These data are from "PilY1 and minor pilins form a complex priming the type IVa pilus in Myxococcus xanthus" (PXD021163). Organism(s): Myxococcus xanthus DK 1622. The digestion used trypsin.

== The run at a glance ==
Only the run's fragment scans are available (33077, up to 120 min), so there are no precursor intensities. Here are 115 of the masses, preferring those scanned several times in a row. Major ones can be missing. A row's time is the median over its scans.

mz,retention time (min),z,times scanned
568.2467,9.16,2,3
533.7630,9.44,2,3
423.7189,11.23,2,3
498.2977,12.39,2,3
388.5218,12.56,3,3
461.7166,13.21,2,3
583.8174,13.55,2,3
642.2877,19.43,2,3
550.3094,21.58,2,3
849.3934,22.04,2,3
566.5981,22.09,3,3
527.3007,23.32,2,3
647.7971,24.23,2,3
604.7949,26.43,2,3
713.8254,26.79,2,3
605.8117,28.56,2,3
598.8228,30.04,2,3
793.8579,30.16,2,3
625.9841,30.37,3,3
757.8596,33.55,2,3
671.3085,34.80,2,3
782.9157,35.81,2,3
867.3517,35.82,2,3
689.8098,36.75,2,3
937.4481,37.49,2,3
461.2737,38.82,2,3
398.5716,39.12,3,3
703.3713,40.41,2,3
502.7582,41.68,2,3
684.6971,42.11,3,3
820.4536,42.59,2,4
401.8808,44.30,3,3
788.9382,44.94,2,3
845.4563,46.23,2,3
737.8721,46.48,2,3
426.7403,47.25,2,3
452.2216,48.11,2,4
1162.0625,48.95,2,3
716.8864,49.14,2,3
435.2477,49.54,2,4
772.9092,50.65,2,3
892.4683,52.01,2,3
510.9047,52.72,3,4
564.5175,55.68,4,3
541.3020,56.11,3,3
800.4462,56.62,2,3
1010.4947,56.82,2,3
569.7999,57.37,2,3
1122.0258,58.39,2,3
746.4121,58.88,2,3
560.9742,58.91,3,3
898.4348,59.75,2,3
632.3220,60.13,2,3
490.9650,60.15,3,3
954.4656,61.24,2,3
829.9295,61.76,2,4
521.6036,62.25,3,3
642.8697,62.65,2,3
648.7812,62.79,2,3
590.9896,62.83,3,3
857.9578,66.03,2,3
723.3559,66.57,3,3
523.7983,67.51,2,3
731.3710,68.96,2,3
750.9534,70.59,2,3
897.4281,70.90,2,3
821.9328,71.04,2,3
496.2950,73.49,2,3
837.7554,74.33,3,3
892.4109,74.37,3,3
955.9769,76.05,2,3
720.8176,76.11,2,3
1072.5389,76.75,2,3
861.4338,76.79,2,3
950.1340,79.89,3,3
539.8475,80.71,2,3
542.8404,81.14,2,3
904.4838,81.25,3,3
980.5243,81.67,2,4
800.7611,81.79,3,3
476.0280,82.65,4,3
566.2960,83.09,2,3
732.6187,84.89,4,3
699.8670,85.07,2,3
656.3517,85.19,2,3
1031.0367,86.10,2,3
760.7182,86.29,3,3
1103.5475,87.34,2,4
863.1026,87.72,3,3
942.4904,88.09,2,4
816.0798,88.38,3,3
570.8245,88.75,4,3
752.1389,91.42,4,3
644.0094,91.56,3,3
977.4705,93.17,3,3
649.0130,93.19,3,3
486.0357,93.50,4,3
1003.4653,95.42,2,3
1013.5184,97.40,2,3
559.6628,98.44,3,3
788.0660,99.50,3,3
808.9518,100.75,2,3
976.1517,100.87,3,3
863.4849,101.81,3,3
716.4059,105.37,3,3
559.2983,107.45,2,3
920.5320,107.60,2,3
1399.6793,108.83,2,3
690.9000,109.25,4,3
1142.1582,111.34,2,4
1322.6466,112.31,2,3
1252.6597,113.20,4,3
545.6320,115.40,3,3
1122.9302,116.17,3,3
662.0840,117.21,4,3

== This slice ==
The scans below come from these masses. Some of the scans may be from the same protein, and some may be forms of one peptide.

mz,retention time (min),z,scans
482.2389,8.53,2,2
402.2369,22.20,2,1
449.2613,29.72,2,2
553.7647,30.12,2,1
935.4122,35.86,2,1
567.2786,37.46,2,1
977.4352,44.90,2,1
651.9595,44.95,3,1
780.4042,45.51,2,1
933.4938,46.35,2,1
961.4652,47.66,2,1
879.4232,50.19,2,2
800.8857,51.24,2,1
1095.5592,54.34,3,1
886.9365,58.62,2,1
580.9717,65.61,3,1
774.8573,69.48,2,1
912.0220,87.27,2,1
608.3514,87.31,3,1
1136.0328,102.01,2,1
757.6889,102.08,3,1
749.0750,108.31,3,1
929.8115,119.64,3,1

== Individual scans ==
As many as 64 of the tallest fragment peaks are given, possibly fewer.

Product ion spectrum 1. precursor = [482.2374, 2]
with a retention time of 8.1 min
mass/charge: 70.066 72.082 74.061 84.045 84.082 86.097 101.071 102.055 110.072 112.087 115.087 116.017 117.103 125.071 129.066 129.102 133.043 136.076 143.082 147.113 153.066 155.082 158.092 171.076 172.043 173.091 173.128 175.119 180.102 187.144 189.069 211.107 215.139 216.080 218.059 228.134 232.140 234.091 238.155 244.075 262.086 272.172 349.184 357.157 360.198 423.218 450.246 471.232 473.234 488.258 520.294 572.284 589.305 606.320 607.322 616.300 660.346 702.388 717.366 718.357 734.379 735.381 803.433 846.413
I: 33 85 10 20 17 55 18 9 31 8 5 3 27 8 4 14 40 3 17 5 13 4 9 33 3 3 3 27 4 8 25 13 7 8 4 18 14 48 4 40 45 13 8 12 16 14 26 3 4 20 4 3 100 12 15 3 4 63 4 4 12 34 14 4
Labelled peaks: 589.305 [y5], 702.388 [y6], 86.097 [imm(L/I)], 234.091 [a2], 262.086 [b2], 133.043 [a1], 244.075 [b2-H2O], 175.119 [y1], 84.045 [imm(Q-NH3)], 488.258 [y4], 101.071 [imm(Q)], 360.198 [y3], 232.140 [y2], 803.433 [y7], 357.157 [b3-H2O], 74.061 [imm(T)], 158.092 [y1-NH3], 112.087 [imm(R-NH3)], 187.144 [int TI-CO], 215.139 [int TI], 473.234 [precursor-H2O^2], 572.284 [y5-NH3], 471.232 [y4-NH3]
Likeliest peptide: C[Carbamidomethyl]TITQQGR [almost certain]
From: non-specific serine/threonine protein kinase (MXAN_2680, Q1D8X6)

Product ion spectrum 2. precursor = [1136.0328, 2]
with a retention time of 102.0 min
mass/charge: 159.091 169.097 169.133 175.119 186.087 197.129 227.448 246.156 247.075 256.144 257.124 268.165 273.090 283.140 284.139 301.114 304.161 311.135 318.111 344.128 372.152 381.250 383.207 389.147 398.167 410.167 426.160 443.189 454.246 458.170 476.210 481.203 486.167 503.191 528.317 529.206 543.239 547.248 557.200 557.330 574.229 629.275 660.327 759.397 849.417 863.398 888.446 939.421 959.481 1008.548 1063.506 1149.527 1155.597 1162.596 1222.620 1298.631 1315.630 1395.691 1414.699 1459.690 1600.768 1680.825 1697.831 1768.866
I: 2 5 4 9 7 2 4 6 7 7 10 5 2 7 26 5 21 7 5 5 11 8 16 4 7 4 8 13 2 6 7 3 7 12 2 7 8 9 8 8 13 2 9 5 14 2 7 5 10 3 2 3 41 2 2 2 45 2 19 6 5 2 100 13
Labelled peaks: 1697.831 [y15], 1315.630 [y12], 1155.597 [y11], 284.139 [int PW], 304.161 [y2], 1414.699 [y13], 383.207 [int PWV], 849.417 [y15^2], 574.229 [b6], 1768.866 [y16], 503.191 [b5], 372.152 [int DANA], 959.481 [y9], 257.124 [int ANA], 547.248 [y5], 660.327 [y6], 175.119 [y1], 557.200 [b6-NH3], 543.239 [int PWVC[Carbamidomethyl]], 256.144 [int PW-CO], 186.087 [int AN], 888.446 [y8], 476.210 [y4], 247.075 [b2], 486.167 [b5-NH3], 301.114 [int DAN], 1600.768 [y14], 759.397 [y7], 318.111 [b3], 169.097 [int AP], 268.165 [int PVA], 169.133 [int PV-CO], 454.246 [int APWV], 197.129 [int PV], 159.091 [imm(W)]
Likeliest peptide: MDANAAPWVC[Carbamidomethyl]PVAEVLAGDER [almost certain]
From: FHA domain/tetratricopeptide repeat protein (MXAN_3108, Q1D7R2)

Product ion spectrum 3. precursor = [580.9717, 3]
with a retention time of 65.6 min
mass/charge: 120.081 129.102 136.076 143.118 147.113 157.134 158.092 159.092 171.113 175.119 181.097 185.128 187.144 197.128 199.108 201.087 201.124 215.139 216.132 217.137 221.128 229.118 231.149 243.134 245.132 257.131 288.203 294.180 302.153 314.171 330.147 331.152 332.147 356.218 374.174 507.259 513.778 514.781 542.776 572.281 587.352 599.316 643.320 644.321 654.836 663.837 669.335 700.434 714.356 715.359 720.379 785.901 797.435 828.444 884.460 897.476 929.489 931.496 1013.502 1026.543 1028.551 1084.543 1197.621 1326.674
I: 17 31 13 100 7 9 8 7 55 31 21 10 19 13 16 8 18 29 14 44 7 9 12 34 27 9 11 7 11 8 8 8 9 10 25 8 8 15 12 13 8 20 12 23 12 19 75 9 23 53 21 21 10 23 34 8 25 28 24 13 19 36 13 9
Labelled peaks: 143.118 [a2], 669.335 [y5], 171.113 [b2], 217.137 [int ML-CO], 1084.543 [y9], 243.134 [int LE], 884.460 [y7], 175.119 [y1], 215.139 [int LE-CO], 245.132 [int ML], 374.174 [int MLE], 1013.502 [y8], 720.379 [y12^2], 785.901 [y13^2], 599.316 [y10^2], 663.837 [y11^2], 120.081 [imm(F)], 216.132 [int SK], 1197.621 [y10], 136.076 [imm(Y)], 572.281 [y4], 542.776 [y9^2], 654.836 [y11-H2O^2], 302.153 [b3], 185.128 [int LA], 797.435 [y6], 356.218 [int LEL], 157.134 [int LA-CO], 1326.674 [y11], 507.259 [y8^2], 314.171 [int ELA], 201.087 [int AE], 158.092 [y1-NH3]
Likeliest peptide: AVMLELAESKPSFYR [almost certain]
From: FHA domain/tetratricopeptide repeat protein (MXAN_3108, Q1D7R2)

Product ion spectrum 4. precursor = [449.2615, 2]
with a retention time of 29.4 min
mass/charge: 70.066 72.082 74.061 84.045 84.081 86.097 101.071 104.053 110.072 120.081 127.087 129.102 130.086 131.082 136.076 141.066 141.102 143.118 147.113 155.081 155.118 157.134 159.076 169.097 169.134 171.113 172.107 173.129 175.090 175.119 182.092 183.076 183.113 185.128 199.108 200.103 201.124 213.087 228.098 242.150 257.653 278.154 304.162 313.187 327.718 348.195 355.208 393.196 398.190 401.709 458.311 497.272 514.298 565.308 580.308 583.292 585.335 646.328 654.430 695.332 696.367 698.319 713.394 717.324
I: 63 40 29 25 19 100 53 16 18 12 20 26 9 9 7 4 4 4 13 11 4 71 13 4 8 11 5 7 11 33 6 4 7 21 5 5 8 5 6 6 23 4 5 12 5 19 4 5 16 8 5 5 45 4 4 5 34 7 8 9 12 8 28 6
Labelled peaks: 86.097 [imm(L/I)], 157.134 [a2], 70.066 [imm(P)], 101.071 [imm(Q)], 514.298 [y4], 585.335 [y5], 175.119 [y1], 713.394 [y6], 84.045 [imm(E-H2O)], 257.653 [y4^2], 185.128 [b2], 348.195 [y6-H2O^2], 696.367 [y6-NH3], 313.187 [b3], 242.150 [int LQ], 172.107 [int QA-CO], 497.272 [y4-NH3], 304.162 [y2], 200.103 [int QA], 169.097 [int AP], 141.102 [int AP-CO]
Likeliest peptide: ALQAPLER [almost certain]
From: non-specific serine/threonine protein kinase (MXAN_2680, Q1D8X6)

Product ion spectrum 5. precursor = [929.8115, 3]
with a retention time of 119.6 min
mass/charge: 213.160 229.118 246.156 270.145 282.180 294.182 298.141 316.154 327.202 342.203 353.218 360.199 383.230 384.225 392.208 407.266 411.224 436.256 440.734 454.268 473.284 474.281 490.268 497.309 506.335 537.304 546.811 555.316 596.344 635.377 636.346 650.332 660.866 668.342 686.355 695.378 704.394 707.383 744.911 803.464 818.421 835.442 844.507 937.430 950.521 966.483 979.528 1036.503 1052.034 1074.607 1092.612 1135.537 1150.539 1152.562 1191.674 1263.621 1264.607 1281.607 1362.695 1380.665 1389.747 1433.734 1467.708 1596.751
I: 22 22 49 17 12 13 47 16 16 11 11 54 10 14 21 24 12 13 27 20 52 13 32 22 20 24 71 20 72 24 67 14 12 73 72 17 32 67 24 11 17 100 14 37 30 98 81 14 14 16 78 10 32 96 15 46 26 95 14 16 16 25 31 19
Labelled peaks: 835.442 [y7], 966.483 [y8], 1152.562 [y9], 1281.607 [y10], 979.528 [b10], 1092.612 [b11], 668.342 [b7-H2O], 686.355 [b7], 707.383 [y6], 636.346 [y5], 360.199 [y3], 473.284 [y4], 246.156 [y2], 1467.708 [y12], 407.266 [int PPVL], 635.377 [int PPVLVE], 537.304 [b6-H2O], 229.118 [int VE], 555.316 [b6], 506.335 [int PPVLV], 454.268 [b5], 1596.751 [y13], 270.145 [b3], 818.421 [y7-NH3], 1074.607 [b11-H2O], 1380.665 [y11], 1389.747 [b14-H2O], 1191.674 [b12], 294.182 [int PPV], 436.256 [b5-H2O], 282.180 [int PAL], 353.218 [int PALA], 342.203 [int LVE], 383.230 [b4], 1135.537 [y9-NH3]
Likeliest peptide: TPALATMPPVLVESVEWMQAYLNAR [almost certain]
From: Uncharacterized protein (MXAN_2454, Q1D9J9)
Probable second peptide in the scan: LVGGVAVINVGAATETEMK, 2+, precursor 930.00. Ions: 213.160 [b2], 327.202 [b4], 497.309 [b6], 937.430 [y9], 1036.503 [y10], 1150.539 [y11], 1263.621 [y12], 1362.695 [y13], 1433.734 [y14]

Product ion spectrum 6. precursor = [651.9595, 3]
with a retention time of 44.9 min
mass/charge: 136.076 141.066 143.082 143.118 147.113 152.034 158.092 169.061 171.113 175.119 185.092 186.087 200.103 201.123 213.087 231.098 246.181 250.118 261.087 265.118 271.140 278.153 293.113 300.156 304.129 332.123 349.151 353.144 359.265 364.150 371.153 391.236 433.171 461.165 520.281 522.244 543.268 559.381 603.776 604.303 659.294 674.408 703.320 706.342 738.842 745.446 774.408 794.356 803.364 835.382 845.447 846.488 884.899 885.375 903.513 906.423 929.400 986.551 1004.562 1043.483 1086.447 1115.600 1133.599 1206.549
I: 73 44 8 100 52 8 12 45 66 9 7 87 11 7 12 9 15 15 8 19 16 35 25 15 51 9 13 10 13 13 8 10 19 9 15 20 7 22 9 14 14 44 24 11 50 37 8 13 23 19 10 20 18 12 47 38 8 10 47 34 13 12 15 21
Labelled peaks: 186.087 [b2], 136.076 [imm(Y)], 147.113 [y1], 738.842 [y13^2], 169.061 [b2-NH3], 906.423 [y8], 278.153 [y2], 1043.483 [y9], 293.113 [int YE], 703.320 [y12^2], 803.364 [y14^2], 1206.549 [y10], 522.244 [y9^2], 265.118 [int YE-CO], 835.382 [y7], 884.899 [y15^2], 271.140 [int AAQ], 520.281 [y4], 659.294 [y11-NH3^2], 794.356 [y14-H2O^2], 364.150 [int YEA], 349.151 [b3], 158.092 [a2], 200.103 [int AQ], 706.342 [y6], 391.236 [y3], 332.123 [b3-NH3], 603.776 [y10^2], 461.165 [b4-NH3], 143.082 [int AA]
Likeliest peptide: ANYEAAQYHAEADELMK [almost certain]
From: FHA domain/tetratricopeptide repeat protein (MXAN_3108, Q1D7R2)

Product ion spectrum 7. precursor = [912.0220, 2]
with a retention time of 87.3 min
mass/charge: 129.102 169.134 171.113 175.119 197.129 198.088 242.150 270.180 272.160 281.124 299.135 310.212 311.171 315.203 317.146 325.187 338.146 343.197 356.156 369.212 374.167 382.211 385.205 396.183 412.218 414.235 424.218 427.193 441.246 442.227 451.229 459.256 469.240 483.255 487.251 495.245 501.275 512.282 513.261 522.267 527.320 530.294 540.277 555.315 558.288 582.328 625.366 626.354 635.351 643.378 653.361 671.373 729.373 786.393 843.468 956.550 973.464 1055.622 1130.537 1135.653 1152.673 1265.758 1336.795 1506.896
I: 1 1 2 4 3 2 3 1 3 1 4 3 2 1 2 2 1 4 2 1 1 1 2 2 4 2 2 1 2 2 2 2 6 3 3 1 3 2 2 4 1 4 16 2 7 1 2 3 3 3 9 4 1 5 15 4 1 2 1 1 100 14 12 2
Labelled peaks: 1152.673 [y12], 540.277 [b7-H2O], 843.468 [y9], 1265.758 [y13], 1336.795 [y14], 653.361 [b8-H2O], 558.288 [b7], 469.240 [b6-H2O], 671.373 [b8], 343.197 [int ATGL], 956.550 [y10], 299.135 [b4-H2O], 175.119 [y1], 530.294 [a7], 242.150 [int GLA], 487.251 [b6], 197.129 [int PV], 272.160 [int TGL], 310.212 [int LPV], 643.378 [a8], 317.146 [b4], 356.156 [b5-H2O], 1055.622 [y11], 459.256 [a6], 198.088 [b3-H2O], 171.113 [int GL], 1506.896 [y16], 1135.653 [y12-NH3], 374.167 [b5], 169.134 [int PV-CO]
Likeliest peptide: GSATGLALPVLPTAAVASAR [highly likely]
From: non-specific serine/threonine protein kinase (MXAN_2680, Q1D8X6)

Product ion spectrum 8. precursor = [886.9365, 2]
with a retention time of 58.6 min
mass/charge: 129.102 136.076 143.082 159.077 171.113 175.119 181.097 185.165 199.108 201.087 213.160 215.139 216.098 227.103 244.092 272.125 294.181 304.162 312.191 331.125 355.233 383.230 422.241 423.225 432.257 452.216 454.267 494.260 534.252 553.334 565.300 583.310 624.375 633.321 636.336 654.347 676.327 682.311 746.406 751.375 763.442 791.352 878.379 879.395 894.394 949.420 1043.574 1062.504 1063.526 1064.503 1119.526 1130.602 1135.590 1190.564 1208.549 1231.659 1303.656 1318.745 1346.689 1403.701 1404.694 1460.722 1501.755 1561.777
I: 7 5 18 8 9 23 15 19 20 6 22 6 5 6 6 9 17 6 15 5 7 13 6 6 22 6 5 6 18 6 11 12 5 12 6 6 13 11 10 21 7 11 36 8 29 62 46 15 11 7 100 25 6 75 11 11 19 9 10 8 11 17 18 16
Labelled peaks: 1119.526 [y11], 1190.564 [y12], 949.420 [y9], 878.379 [y8], 175.119 [y1], 432.257 [y4], 751.375 [y15^2], 199.108 [int PT], 1303.656 [y13], 143.082 [b2], 1501.755 [y15], 294.181 [int PTL-H2O], 1062.504 [y10], 181.097 [int PT-H2O], 312.191 [int PTL], 383.230 [int PTLA], 676.327 [y6], 583.310 [b6], 1404.694 [y14], 791.352 [y7], 565.300 [b6-H2O], 171.113 [int GL], 272.125 [b3], 159.077 [int AS], 355.233 [int LAGL], 654.347 [b7], 215.139 [int TL], 452.216 [b5-H2O], 227.103 [int EP], 201.087 [int AE], 636.336 [b7-H2O], 553.334 [int PTLAGL]
Likeliest peptide: AAEPTLAGLASDEDSAVR [almost certain]
From: PBS lyase HEAT repeat-like domain protein (MXAN_5192, Q1D1X8)

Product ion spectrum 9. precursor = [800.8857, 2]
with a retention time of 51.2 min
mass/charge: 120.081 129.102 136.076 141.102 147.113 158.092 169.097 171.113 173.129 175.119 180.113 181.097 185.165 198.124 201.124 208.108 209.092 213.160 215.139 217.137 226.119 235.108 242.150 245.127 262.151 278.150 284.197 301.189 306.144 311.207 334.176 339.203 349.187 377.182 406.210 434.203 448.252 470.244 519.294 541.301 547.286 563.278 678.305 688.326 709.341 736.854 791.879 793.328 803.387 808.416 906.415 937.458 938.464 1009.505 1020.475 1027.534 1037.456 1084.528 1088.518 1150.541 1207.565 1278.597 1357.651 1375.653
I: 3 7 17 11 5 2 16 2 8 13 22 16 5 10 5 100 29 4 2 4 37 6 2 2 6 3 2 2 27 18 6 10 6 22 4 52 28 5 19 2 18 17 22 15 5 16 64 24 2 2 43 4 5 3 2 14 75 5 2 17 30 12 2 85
Labelled peaks: 208.108 [b2-H2O], 1375.653 [y13], 1037.456 [y9], 791.879 [precursor-H2O^2], 434.203 [b5-NH3], 906.415 [y8], 226.119 [b2], 1207.565 [y11], 209.092 [b2-NH3], 448.252 [y4], 306.144 [b3-NH3], 793.328 [y7], 678.305 [y6], 377.182 [b4-NH3], 547.286 [b6-NH3], 563.278 [y5], 1150.541 [y10], 169.097 [int PA], 736.854 [y14^2], 688.326 [y13^2], 175.119 [y1], 1278.597 [y12], 141.102 [int PA-CO], 198.124 [a2], 339.203 [int PAGI], 262.151 [y2], 470.244 [int PAGIM], 242.150 [int AGI], 1357.651 [y13-H2O], 158.092 [y1-NH3], 245.127 [y2-NH3], 1020.475 [b10-H2O], 171.113 [int GI]
Likeliest peptide: QPPAGIMLDDDSVSR [almost certain]
From: FHA domain/tetratricopeptide repeat protein (MXAN_3108, Q1D7R2)

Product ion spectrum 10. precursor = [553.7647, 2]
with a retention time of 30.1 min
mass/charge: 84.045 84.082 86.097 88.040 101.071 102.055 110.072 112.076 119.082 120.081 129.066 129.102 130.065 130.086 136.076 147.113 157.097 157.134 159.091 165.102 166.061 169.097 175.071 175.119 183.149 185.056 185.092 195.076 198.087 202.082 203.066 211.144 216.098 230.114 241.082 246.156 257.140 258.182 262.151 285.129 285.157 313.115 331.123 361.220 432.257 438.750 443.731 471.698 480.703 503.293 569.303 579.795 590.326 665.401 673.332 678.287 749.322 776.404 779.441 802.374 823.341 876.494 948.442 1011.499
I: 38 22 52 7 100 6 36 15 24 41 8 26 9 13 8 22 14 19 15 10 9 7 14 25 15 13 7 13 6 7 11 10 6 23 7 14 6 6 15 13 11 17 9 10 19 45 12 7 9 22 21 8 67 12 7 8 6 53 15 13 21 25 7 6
Labelled peaks: 101.071 [imm(Q)], 590.326 [y6], 776.404 [y7], 84.045 [imm(Q-NH3)], 175.119 [y1], 230.114 [int SAA], 503.293 [y5], 432.257 [y4], 313.115 [b3-H2O], 159.091 [imm(W)], 262.151 [y2], 175.071 [a2], 185.056 [b2-H2O], 443.731 [y8-H2O^2], 203.066 [b2], 361.220 [y3], 331.123 [b3], 88.040 [a1]
Likeliest peptide: DSQWSAAVSR [almost certain]
From: FHA domain/tetratricopeptide repeat protein (MXAN_3108, Q1D7R2)

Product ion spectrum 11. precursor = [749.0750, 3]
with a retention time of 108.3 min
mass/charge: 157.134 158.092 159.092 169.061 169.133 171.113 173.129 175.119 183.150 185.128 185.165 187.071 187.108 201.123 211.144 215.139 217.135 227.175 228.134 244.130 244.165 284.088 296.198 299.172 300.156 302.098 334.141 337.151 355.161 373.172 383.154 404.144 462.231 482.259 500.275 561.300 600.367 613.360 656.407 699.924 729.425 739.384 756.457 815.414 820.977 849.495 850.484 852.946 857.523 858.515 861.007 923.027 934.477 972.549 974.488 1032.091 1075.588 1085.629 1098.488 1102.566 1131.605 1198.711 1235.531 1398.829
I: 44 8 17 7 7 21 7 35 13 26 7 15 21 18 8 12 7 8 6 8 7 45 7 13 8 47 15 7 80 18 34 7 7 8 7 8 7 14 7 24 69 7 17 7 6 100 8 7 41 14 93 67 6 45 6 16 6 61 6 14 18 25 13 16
Labelled peaks: 849.495 [y16^2], 729.425 [y7], 923.027 [y17^2], 1085.629 [y10], 302.098 [b3], 972.549 [y9], 284.088 [b3-H2O], 857.523 [y8], 175.119 [y1], 383.154 [b4-H2O], 1198.711 [y11], 699.924 [y13^2], 187.108 [int VS], 201.123 [int IS], 756.457 [y14^2], 1398.829 [y13], 187.071 [b2], 334.141 [int FGE], 158.092 [y1-NH3], 300.156 [int GEI], 227.175 [int LL], 244.130 [int DK], 173.129 [int IS-CO], 169.061 [b2-H2O], 656.407 [y12^2], 820.977 [y15^2]
Likeliest peptide: EGDVFGEISLLLDKPVSATVR [almost certain]
From: Cyclic nucleotide-binding domain protein (MXAN_7041, Q1CWR9)

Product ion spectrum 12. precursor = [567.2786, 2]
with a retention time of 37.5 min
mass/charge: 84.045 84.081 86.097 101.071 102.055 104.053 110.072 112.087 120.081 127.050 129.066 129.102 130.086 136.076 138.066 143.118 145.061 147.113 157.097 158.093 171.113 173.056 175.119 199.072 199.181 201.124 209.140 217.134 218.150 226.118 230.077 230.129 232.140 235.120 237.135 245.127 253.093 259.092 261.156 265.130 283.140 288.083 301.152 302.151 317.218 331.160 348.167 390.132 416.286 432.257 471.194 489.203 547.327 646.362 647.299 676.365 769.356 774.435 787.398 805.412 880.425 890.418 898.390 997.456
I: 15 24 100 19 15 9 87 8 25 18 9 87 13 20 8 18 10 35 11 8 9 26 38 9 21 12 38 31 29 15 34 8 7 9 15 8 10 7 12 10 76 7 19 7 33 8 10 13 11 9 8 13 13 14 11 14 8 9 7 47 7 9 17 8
Labelled peaks: 129.102 [y1-H2O], 805.412 [y7], 147.113 [y1], 230.077 [b3], 317.218 [y3], 218.150 [y2], 173.056 [b2], 84.081 [imm(K-NH3)], 898.390 [b9-H2O], 102.055 [imm(E)], 84.045 [imm(E-H2O)], 676.365 [y6], 130.086 [y1-NH3], 489.203 [int VEEM], 390.132 [int EEM], 547.327 [y5], 201.124 [y2-NH3], 416.286 [y4], 145.061 [a2], 104.053 [imm(M)], 787.398 [y7-H2O]
Likeliest peptide: GDGVEEMVVAK [almost certain]
From: FHA domain/tetratricopeptide repeat protein (MXAN_3108, Q1D7R2)

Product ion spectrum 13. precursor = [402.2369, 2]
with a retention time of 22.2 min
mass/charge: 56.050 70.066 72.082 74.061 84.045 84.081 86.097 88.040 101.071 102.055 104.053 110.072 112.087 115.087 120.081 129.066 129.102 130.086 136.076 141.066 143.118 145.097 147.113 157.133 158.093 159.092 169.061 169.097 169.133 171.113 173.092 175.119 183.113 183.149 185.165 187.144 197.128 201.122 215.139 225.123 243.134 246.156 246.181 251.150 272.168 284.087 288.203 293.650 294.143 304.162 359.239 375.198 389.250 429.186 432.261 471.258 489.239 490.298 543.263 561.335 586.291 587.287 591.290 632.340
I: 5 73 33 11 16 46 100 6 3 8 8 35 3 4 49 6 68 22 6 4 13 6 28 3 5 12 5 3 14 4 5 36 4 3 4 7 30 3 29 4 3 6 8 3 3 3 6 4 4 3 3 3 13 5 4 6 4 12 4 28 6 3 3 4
Labelled peaks: 86.097 [imm(L/I)], 175.119 [y1], 215.139 [a2], 561.335 [y5], 84.045 [imm(E-H2O)], 389.250 [y3], 490.298 [y4], 74.061 [imm(T)], 102.055 [a1], 288.203 [y2], 158.093 [y1-NH3], 225.123 [b2-H2O], 112.087 [imm(R-NH3)], 272.168 [y5-H2O^2], 243.134 [b2]
Likeliest peptide: EIATTLR [highly likely]
From: PBS lyase HEAT repeat-like domain protein (MXAN_5192, Q1D1X8)

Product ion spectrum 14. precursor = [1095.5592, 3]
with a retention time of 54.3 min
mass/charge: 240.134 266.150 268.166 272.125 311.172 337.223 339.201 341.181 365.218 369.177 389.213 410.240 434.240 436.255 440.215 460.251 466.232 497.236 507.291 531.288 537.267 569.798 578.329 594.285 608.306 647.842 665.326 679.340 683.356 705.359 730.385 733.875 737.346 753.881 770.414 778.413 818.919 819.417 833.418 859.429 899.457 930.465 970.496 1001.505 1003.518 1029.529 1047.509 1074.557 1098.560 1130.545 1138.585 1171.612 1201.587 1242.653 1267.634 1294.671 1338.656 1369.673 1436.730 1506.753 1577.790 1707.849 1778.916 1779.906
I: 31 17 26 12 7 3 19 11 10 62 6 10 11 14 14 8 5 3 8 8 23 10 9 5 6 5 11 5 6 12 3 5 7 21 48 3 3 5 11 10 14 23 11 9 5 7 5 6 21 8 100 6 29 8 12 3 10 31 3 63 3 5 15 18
Labelled peaks: 1138.585 [y13], 1506.753 [y17], 369.177 [b4], 770.414 [y9], 1369.673 [b15], 240.134 [int AAP], 1201.587 [b13], 268.166 [int APV], 537.267 [b6], 930.465 [b10], 753.881 [y17^2], 339.201 [int APVA], 1779.906 [b20 isotope], 266.150 [y6^2], 1778.916 [b20], 899.457 [y10], 436.255 [int PAPVA], 272.125 [b3], 705.359 [b8], 1267.634 [y14], 434.240 [int PPAPA], 341.181 [a4], 970.496 [y11], 365.218 [int PAPV], 1338.656 [y15], 410.240 [int PVAAA], 569.798 [y13^2], 1001.505 [b11], 1130.545 [b12], 531.288 [y6], 507.291 [int PAPVAA], 460.251 [y5], 311.172 [int AAAP], 389.213 [y4], 594.285 [int PAPQAE], 466.232 [b5], 497.236 [int PQAEA], 1577.790 [y18]
Likeliest peptide: EAAPPAPAPQAEAPAPVAAAPAAEPAAEPAAAANAGK [almost certain]
From: non-specific serine/threonine protein kinase (MXAN_2680, Q1D8X6)

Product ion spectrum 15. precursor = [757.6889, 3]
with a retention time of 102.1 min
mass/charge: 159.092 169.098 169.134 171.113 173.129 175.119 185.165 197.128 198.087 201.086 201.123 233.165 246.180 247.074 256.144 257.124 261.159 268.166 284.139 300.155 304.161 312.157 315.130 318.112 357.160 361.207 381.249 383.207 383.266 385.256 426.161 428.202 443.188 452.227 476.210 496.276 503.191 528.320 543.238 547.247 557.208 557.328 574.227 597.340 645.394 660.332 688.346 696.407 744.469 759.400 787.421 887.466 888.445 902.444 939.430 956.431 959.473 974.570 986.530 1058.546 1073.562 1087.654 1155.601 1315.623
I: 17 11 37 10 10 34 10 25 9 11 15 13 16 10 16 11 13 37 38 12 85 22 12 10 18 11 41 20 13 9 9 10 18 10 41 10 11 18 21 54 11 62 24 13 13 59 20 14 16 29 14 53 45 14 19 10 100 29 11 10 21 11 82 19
The same neutral mass as scan 2, in a different charge state and at about the same time. The peaks in common include that scan's y4, y5, y6, y7, y8, y9, y11 and y12.
Labelled peaks: 959.473 [y9], 304.161 [y2], 1155.601 [y11], 660.332 [y6], 547.247 [y5], 888.445 [y8], 476.210 [y4], 284.139 [int PW], 268.166 [int PVA], 169.134 [int PV-CO], 175.119 [y1], 759.400 [y7], 197.128 [int PV], 574.227 [b6], 543.238 [int PWVC[Carbamidomethyl]], 383.207 [int PWV], 1315.623 [y12], 357.160 [int VC[Carbamidomethyl]P], 159.092 [imm(W)], 256.144 [int PW-CO], 300.155 [int VAE], 503.191 [b5], 557.208 [b6-NH3], 257.124 [int ANA], 169.098 [int AP], 201.086 [int AE], 318.112 [b3], 247.074 [b2], 1058.546 [y10], 956.431 [b9], 496.276 [int PVAEV], 171.113 [int VA]
Likeliest peptide: MDANAAPWVC[Carbamidomethyl]PVAEVLAGDER [almost certain]
From: FHA domain/tetratricopeptide repeat protein (MXAN_3108, Q1D7R2)

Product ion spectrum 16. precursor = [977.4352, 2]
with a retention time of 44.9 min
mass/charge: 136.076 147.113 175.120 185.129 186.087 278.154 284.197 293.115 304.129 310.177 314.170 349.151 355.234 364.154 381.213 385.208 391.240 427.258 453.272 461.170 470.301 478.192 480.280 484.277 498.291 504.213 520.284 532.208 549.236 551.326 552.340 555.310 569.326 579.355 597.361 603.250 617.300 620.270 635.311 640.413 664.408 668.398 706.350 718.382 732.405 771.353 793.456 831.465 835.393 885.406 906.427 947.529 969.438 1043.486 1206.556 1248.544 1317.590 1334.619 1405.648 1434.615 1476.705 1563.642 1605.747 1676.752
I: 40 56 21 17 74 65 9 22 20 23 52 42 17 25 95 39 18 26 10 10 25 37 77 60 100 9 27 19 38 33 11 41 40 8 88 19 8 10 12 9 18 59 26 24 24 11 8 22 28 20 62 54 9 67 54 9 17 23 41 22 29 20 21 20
Same neutral mass as scan 6, at another charge and at about the same time. Shared peaks include scan 6's y2, y3, y4, y6, y7, y8, y9 and y10.
Labelled peaks: 186.087 [b2], 1043.486 [y9], 278.154 [y2], 906.427 [y8], 147.113 [y1], 1206.556 [y10], 349.151 [b3], 1405.648 [y12], 136.076 [imm(Y)], 549.236 [b5], 478.192 [b4], 1476.705 [y13], 835.393 [y7], 520.284 [y4], 706.350 [y6], 364.154 [int YEA], 1334.619 [y11], 293.115 [int YE], 1434.615 [b13], 1605.747 [y14], 1676.752 [b15], 1563.642 [b14], 532.208 [b5-NH3], 603.250 [b6-NH3], 391.240 [y3], 1317.590 [y11-NH3], 635.311 [y5], 461.170 [b4-NH3], 620.270 [b6], 1248.544 [b11], 617.300 [y5-H2O]
Likeliest peptide: ANYEAAQYHAEADELMK [almost certain]
From: FHA domain/tetratricopeptide repeat protein (MXAN_3108, Q1D7R2)

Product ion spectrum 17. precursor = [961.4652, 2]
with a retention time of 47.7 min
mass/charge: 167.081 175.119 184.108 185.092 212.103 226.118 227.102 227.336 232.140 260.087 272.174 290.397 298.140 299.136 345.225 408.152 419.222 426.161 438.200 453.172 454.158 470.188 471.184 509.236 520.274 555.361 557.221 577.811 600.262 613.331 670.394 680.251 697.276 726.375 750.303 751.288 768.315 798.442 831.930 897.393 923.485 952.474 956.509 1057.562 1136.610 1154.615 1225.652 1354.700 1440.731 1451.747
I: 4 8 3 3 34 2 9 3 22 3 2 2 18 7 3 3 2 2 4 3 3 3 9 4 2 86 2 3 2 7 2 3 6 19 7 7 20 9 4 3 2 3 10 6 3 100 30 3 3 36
Labelled peaks: 1154.615 [y12], 555.361 [y5], 1451.747 [y15], 212.103 [int PN], 1225.652 [y13], 232.140 [y2], 768.315 [b8], 726.375 [y15^2], 298.140 [int PEA], 956.509 [y10], 471.184 [b5], 227.102 [int PE], 798.442 [y8], 175.119 [y1], 613.331 [y13^2], 751.288 [b8-NH3], 299.136 [int SPN], 750.303 [b8-H2O], 697.276 [b7], 1057.562 [y11], 831.930 [y17^2], 509.236 [int PNPEA], 438.200 [int PNPE], 167.081 [int SP-H2O], 454.158 [b5-NH3], 260.087 [b3], 1354.700 [y14], 184.108 [int PN-CO], 453.172 [b5-H2O], 1136.610 [y12-H2O], 345.225 [y3], 577.811 [y12^2], 185.092 [int SP], 680.251 [b7-NH3], 670.394 [y6], 520.274 [y11-H2O^2]
Likeliest peptide: GDSPNPEAPTGTGADPLIGR [almost certain]
From: non-specific serine/threonine protein kinase (MXAN_2680, Q1D8X6)

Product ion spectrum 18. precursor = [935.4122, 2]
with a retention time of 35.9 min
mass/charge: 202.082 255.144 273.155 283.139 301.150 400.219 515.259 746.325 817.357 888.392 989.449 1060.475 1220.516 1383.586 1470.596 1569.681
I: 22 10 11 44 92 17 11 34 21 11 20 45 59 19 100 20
Labelled peaks: 1470.596 [y14], 301.150 [b3], 1220.516 [y12], 1060.475 [y11], 283.139 [b3-H2O], 746.325 [y7], 202.082 [b2], 817.357 [y8], 1569.681 [y15], 989.449 [y10], 1383.586 [y13], 400.219 [b4], 515.259 [y5], 888.392 [y9], 273.155 [a3]
Likeliest peptide: NSVVSYC[Carbamidomethyl]ATAAC[Carbamidomethyl]AGPGER [almost certain]
From: DUF5723 domain-containing protein (MXAN_6774, Q1CXI2)

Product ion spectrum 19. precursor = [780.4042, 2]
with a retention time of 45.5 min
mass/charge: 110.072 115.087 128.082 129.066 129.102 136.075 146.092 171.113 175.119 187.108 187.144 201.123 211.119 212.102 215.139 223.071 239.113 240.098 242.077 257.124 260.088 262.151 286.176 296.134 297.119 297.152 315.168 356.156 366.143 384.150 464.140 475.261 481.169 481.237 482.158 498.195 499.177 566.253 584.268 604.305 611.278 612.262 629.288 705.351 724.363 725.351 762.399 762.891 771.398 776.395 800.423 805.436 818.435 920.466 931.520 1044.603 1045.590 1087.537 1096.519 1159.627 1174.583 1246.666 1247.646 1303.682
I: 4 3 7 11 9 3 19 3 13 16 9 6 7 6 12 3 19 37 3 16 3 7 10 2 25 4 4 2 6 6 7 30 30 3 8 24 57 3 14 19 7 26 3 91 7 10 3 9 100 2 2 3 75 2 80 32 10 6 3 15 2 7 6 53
Labelled peaks: 771.398 [precursor-H2O^2], 705.351 [y7], 931.520 [y9], 818.435 [y8], 499.177 [b5-NH3], 1303.682 [y13], 240.098 [b2-NH3], 1044.603 [y10], 475.261 [y5], 612.262 [b6-NH3], 297.119 [b3-NH3], 498.195 [b5-H2O], 604.305 [y6], 239.113 [b2-H2O], 187.108 [int VS], 257.124 [b2], 1159.627 [y11], 175.119 [y1], 215.139 [int IT], 725.351 [b7-NH3], 187.144 [int IT-CO], 724.363 [b7-H2O], 262.151 [y2], 611.278 [b6-H2O], 1246.666 [y12], 384.150 [b4-NH3], 260.088 [int GSD], 242.077 [int GSD-H2O], 629.288 [b6], 296.134 [b3-H2O], 800.423 [y8-H2O]
Likeliest peptide: QQGSDILITEGGVSR [almost certain]
From: FHA domain/tetratricopeptide repeat protein (MXAN_3108, Q1D7R2)

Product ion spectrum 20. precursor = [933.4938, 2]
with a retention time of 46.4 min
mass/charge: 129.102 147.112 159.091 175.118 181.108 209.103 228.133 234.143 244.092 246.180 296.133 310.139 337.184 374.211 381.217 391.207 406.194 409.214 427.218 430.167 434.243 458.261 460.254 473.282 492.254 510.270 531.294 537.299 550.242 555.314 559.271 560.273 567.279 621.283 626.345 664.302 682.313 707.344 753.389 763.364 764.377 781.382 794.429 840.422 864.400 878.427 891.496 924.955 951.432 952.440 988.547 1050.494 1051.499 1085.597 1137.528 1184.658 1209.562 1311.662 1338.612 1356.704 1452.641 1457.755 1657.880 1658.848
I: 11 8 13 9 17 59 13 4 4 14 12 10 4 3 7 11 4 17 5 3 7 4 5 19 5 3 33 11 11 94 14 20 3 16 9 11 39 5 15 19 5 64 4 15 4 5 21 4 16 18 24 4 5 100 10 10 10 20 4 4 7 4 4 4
Labelled peaks: 1085.597 [y11], 555.314 [y5], 781.382 [b8], 209.103 [b2], 682.313 [b7], 531.294 [int PPPPAA], 988.547 [y10], 891.496 [y9], 1311.662 [b14], 763.364 [b8-H2O], 181.108 [a2], 409.214 [b4], 753.389 [b16^2], 246.180 [y2], 296.133 [b3], 129.102 [y1-H2O], 664.302 [b7-H2O], 391.207 [b4-H2O], 537.299 [y5-H2O], 1184.658 [y12], 310.139 [int PPD], 626.345 [y6], 147.112 [y1], 878.427 [b9], 460.254 [int PPPPA], 492.254 [b5-H2O], 794.429 [y8], 1356.704 [y14], 337.184 [int PPAA], 1457.755 [y15], 458.261 [y4], 1657.880 [y17], 510.270 [b5], 567.279 [b6]
Likeliest peptide: HASLTGDVPPPPAAPPDVK [almost certain]
From: Uncharacterized protein (MXAN_2454, Q1D9J9)

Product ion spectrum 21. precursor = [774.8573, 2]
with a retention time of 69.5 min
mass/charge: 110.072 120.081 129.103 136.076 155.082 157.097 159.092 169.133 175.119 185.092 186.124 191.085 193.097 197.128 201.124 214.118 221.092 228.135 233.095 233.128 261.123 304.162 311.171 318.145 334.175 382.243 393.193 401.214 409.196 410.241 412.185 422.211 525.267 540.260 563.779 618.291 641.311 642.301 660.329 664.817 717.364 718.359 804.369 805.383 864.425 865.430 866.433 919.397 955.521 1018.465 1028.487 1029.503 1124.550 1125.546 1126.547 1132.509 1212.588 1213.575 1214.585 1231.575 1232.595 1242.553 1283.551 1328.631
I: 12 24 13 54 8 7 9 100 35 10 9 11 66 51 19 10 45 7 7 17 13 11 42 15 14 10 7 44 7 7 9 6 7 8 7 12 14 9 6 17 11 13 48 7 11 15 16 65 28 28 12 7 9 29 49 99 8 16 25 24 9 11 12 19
Labelled peaks: 169.133 [int PV-CO], 1132.509 [y9], 193.097 [a2], 919.397 [y7], 136.076 [imm(Y)], 197.128 [int PV], 804.369 [y6], 221.092 [b2], 311.171 [int PVN], 175.119 [y1], 1018.465 [y8], 120.081 [imm(F)], 1231.575 [y10], 1328.631 [y11], 664.817 [y11^2], 233.128 [int YP-CO], 1213.575 [y10-H2O], 318.145 [b3], 641.311 [y5], 261.123 [int YP], 214.118 [int VN], 412.185 [int YTF], 186.124 [int VN-CO], 540.260 [y4], 410.241 [int PVNV], 393.193 [y3], 525.267 [int PVNVD]
Likeliest peptide: GYPVNVDYTFSMR [highly likely]
From: non-specific serine/threonine protein kinase (MXAN_2680, Q1D8X6)

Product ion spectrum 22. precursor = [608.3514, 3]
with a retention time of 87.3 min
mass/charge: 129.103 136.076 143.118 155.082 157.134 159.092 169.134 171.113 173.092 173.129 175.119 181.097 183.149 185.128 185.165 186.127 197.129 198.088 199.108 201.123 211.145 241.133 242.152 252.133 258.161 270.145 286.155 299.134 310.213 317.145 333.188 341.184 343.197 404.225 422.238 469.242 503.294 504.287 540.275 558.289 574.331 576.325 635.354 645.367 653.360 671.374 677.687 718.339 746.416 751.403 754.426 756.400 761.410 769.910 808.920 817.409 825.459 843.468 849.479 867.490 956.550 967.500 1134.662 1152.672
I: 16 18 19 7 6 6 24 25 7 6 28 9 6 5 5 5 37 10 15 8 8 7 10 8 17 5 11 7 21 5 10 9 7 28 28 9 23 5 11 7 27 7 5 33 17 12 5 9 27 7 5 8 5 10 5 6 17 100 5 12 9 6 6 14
The same neutral mass as scan 7, in a different charge state and at about the same time. Recurring here: scan 7's b4, b7, b8, y1, y9, y10 and y12.
Labelled peaks: 843.468 [y9], 197.129 [int PV], 645.367 [y7], 422.238 [y9^2], 404.225 [y4], 175.119 [y1], 574.331 [y6], 746.416 [y8], 171.113 [int GL], 169.134 [int PV-CO], 503.294 [y5], 310.213 [int LPV], 143.118 [int GL-CO], 653.360 [b8-H2O], 825.459 [y9-H2O], 199.108 [int PT], 1152.672 [y12], 867.490 [b10], 671.374 [b8], 540.275 [b7-H2O], 242.152 [int GLA], 198.088 [b3-H2O], 333.188 [y3], 181.097 [int PT-H2O], 469.242 [b6-H2O], 341.184 [int PTAA], 956.550 [y10], 252.133 [int PTA-H2O], 211.145 [int LP], 343.197 [int ATGL], 558.289 [b7], 299.134 [b4-H2O], 173.092 [int AT], 155.082 [int AT-H2O], 183.149 [int LP-CO], 1134.662 [y12-H2O], 157.134 [int LA-CO], 270.145 [int PTA], 185.128 [int LA], 849.479 [b10-H2O], 317.145 [b4]
Likeliest peptide: GSATGLALPVLPTAAVASAR [almost certain]
From: non-specific serine/threonine protein kinase (MXAN_2680, Q1D8X6)

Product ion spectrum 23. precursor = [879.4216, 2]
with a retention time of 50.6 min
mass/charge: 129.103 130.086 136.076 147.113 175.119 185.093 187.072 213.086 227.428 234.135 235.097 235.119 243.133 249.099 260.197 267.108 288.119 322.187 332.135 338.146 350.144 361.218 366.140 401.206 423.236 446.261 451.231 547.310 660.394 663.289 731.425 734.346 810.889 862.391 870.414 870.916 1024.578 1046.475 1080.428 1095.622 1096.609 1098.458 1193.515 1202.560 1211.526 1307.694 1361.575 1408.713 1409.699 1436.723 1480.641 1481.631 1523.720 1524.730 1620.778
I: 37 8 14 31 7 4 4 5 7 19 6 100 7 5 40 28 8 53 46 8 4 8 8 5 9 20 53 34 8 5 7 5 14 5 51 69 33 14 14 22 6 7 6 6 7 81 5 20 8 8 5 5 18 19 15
Labelled peaks: 235.119 [b2], 870.916 [precursor-NH3^2], 870.414 [precursor-H2O^2], 332.135 [b3-H2O], 260.197 [y2], 129.103 [y1-H2O], 547.310 [y5], 147.113 [y1], 446.261 [y4], 1524.730 [y14 isotope], 1523.720 [y14], 1620.778 [y15], 810.889 [y15^2], 1080.428 [b10-H2O], 130.086 [y1-NH3], 288.119 [int GTE], 660.394 [y6], 1211.526 [b11], 731.425 [y7], 1098.458 [b10], 243.133 [int EL], 1193.515 [b11-H2O], 213.086 [int PD], 1481.631 [b14-NH3], 1480.641 [b14-H2O], 401.206 [int ITGE], 187.072 [int GE], 350.144 [b3], 185.093 [int PD-CO]
Likeliest peptide: HPDGTENEFAITGELK [almost certain]
From: FHA domain/tetratricopeptide repeat protein (MXAN_3108, Q1D7R2)

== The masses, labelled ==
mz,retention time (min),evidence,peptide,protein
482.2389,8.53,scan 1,C[Carbamidomethyl]TITQQGR,non-specific serine/threonine protein kinase (Q1D8X6)
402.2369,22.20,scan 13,EIATTLR,PBS lyase HEAT repeat-like domain protein (Q1D1X8)
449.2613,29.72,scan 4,ALQAPLER,non-specific serine/threonine protein kinase (Q1D8X6)
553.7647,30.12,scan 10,DSQWSAAVSR,FHA domain/tetratricopeptide repeat protein (Q1D7R2)
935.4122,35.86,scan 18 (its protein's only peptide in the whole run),NSVVSYC[Carbamidomethyl]ATAAC[Carbamidomethyl]AGPGER,DUF5723 domain-containing protein (Q1CXI2) (rests on one peptide)
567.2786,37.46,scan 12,GDGVEEMVVAK,FHA domain/tetratricopeptide repeat protein (Q1D7R2)
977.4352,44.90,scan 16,ANYEAAQYHAEADELMK,FHA domain/tetratricopeptide repeat protein (Q1D7R2)
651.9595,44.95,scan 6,ANYEAAQYHAEADELMK,FHA domain/tetratricopeptide repeat protein (Q1D7R2)
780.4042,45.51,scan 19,QQGSDILITEGGVSR,FHA domain/tetratricopeptide repeat protein (Q1D7R2)
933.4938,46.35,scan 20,HASLTGDVPPPPAAPPDVK,Uncharacterized protein (Q1D9J9)
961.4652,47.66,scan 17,GDSPNPEAPTGTGADPLIGR,non-specific serine/threonine protein kinase (Q1D8X6)
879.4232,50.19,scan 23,HPDGTENEFAITGELK,FHA domain/tetratricopeptide repeat protein (Q1D7R2)
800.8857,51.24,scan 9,QPPAGIMLDDDSVSR,FHA domain/tetratricopeptide repeat protein (Q1D7R2)
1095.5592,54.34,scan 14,EAAPPAPAPQAEAPAPVAAAPAAEPAAEPAAAANAGK,non-specific serine/threonine protein kinase (Q1D8X6)
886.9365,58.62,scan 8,AAEPTLAGLASDEDSAVR,PBS lyase HEAT repeat-like domain protein (Q1D1X8)
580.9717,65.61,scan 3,AVMLELAESKPSFYR,FHA domain/tetratricopeptide repeat protein (Q1D7R2)
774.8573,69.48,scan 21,GYPVNVDYTFSMR,non-specific serine/threonine protein kinase (Q1D8X6)
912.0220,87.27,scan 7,GSATGLALPVLPTAAVASAR,non-specific serine/threonine protein kinase (Q1D8X6)
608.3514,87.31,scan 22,GSATGLALPVLPTAAVASAR,non-specific serine/threonine protein kinase (Q1D8X6)
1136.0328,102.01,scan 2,MDANAAPWVC[Carbamidomethyl]PVAEVLAGDER,FHA domain/tetratricopeptide repeat protein (Q1D7R2)
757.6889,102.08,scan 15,MDANAAPWVC[Carbamidomethyl]PVAEVLAGDER,FHA domain/tetratricopeptide repeat protein (Q1D7R2)
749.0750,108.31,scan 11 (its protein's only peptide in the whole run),EGDVFGEISLLLDKPVSATVR,Cyclic nucleotide-binding domain protein (Q1CWR9) (rests on one peptide)
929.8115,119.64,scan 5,TPALATMPPVLVESVEWMQAYLNAR,Uncharacterized protein (Q1D9J9)

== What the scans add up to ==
- Scans 1, 4, 7, 14, 17, 21 and 22: 6 peptides of non-specific serine/threonine protein kinase (MXAN_2680, Q1D8X6). These scans cover residues 4-23, 46-53, 390-426, 567-586, 627-634 and 667-679 of its 685 residues.
- Scans 2, 3, 6, 9, 10, 12, 15, 16, 19 and 23: 8 peptides of FHA domain/tetratricopeptide repeat protein (MXAN_3108, Q1D7R2). These scans cover residues 8-23, 27-41, 199-213, 454-463, 516-536, 581-597, 634-648 and 726-736 of its 743 residues.
- Scans 5 and 20: 2 peptides of Uncharacterized protein (MXAN_2454, Q1D9J9). These scans cover residues 86-110 and 152-170 of its 193 residues.
- Scans 8 and 13: 2 peptides of PBS lyase HEAT repeat-like domain protein (MXAN_5192, Q1D1X8). These scans cover residues 92-98 and 120-137 of its 351 residues.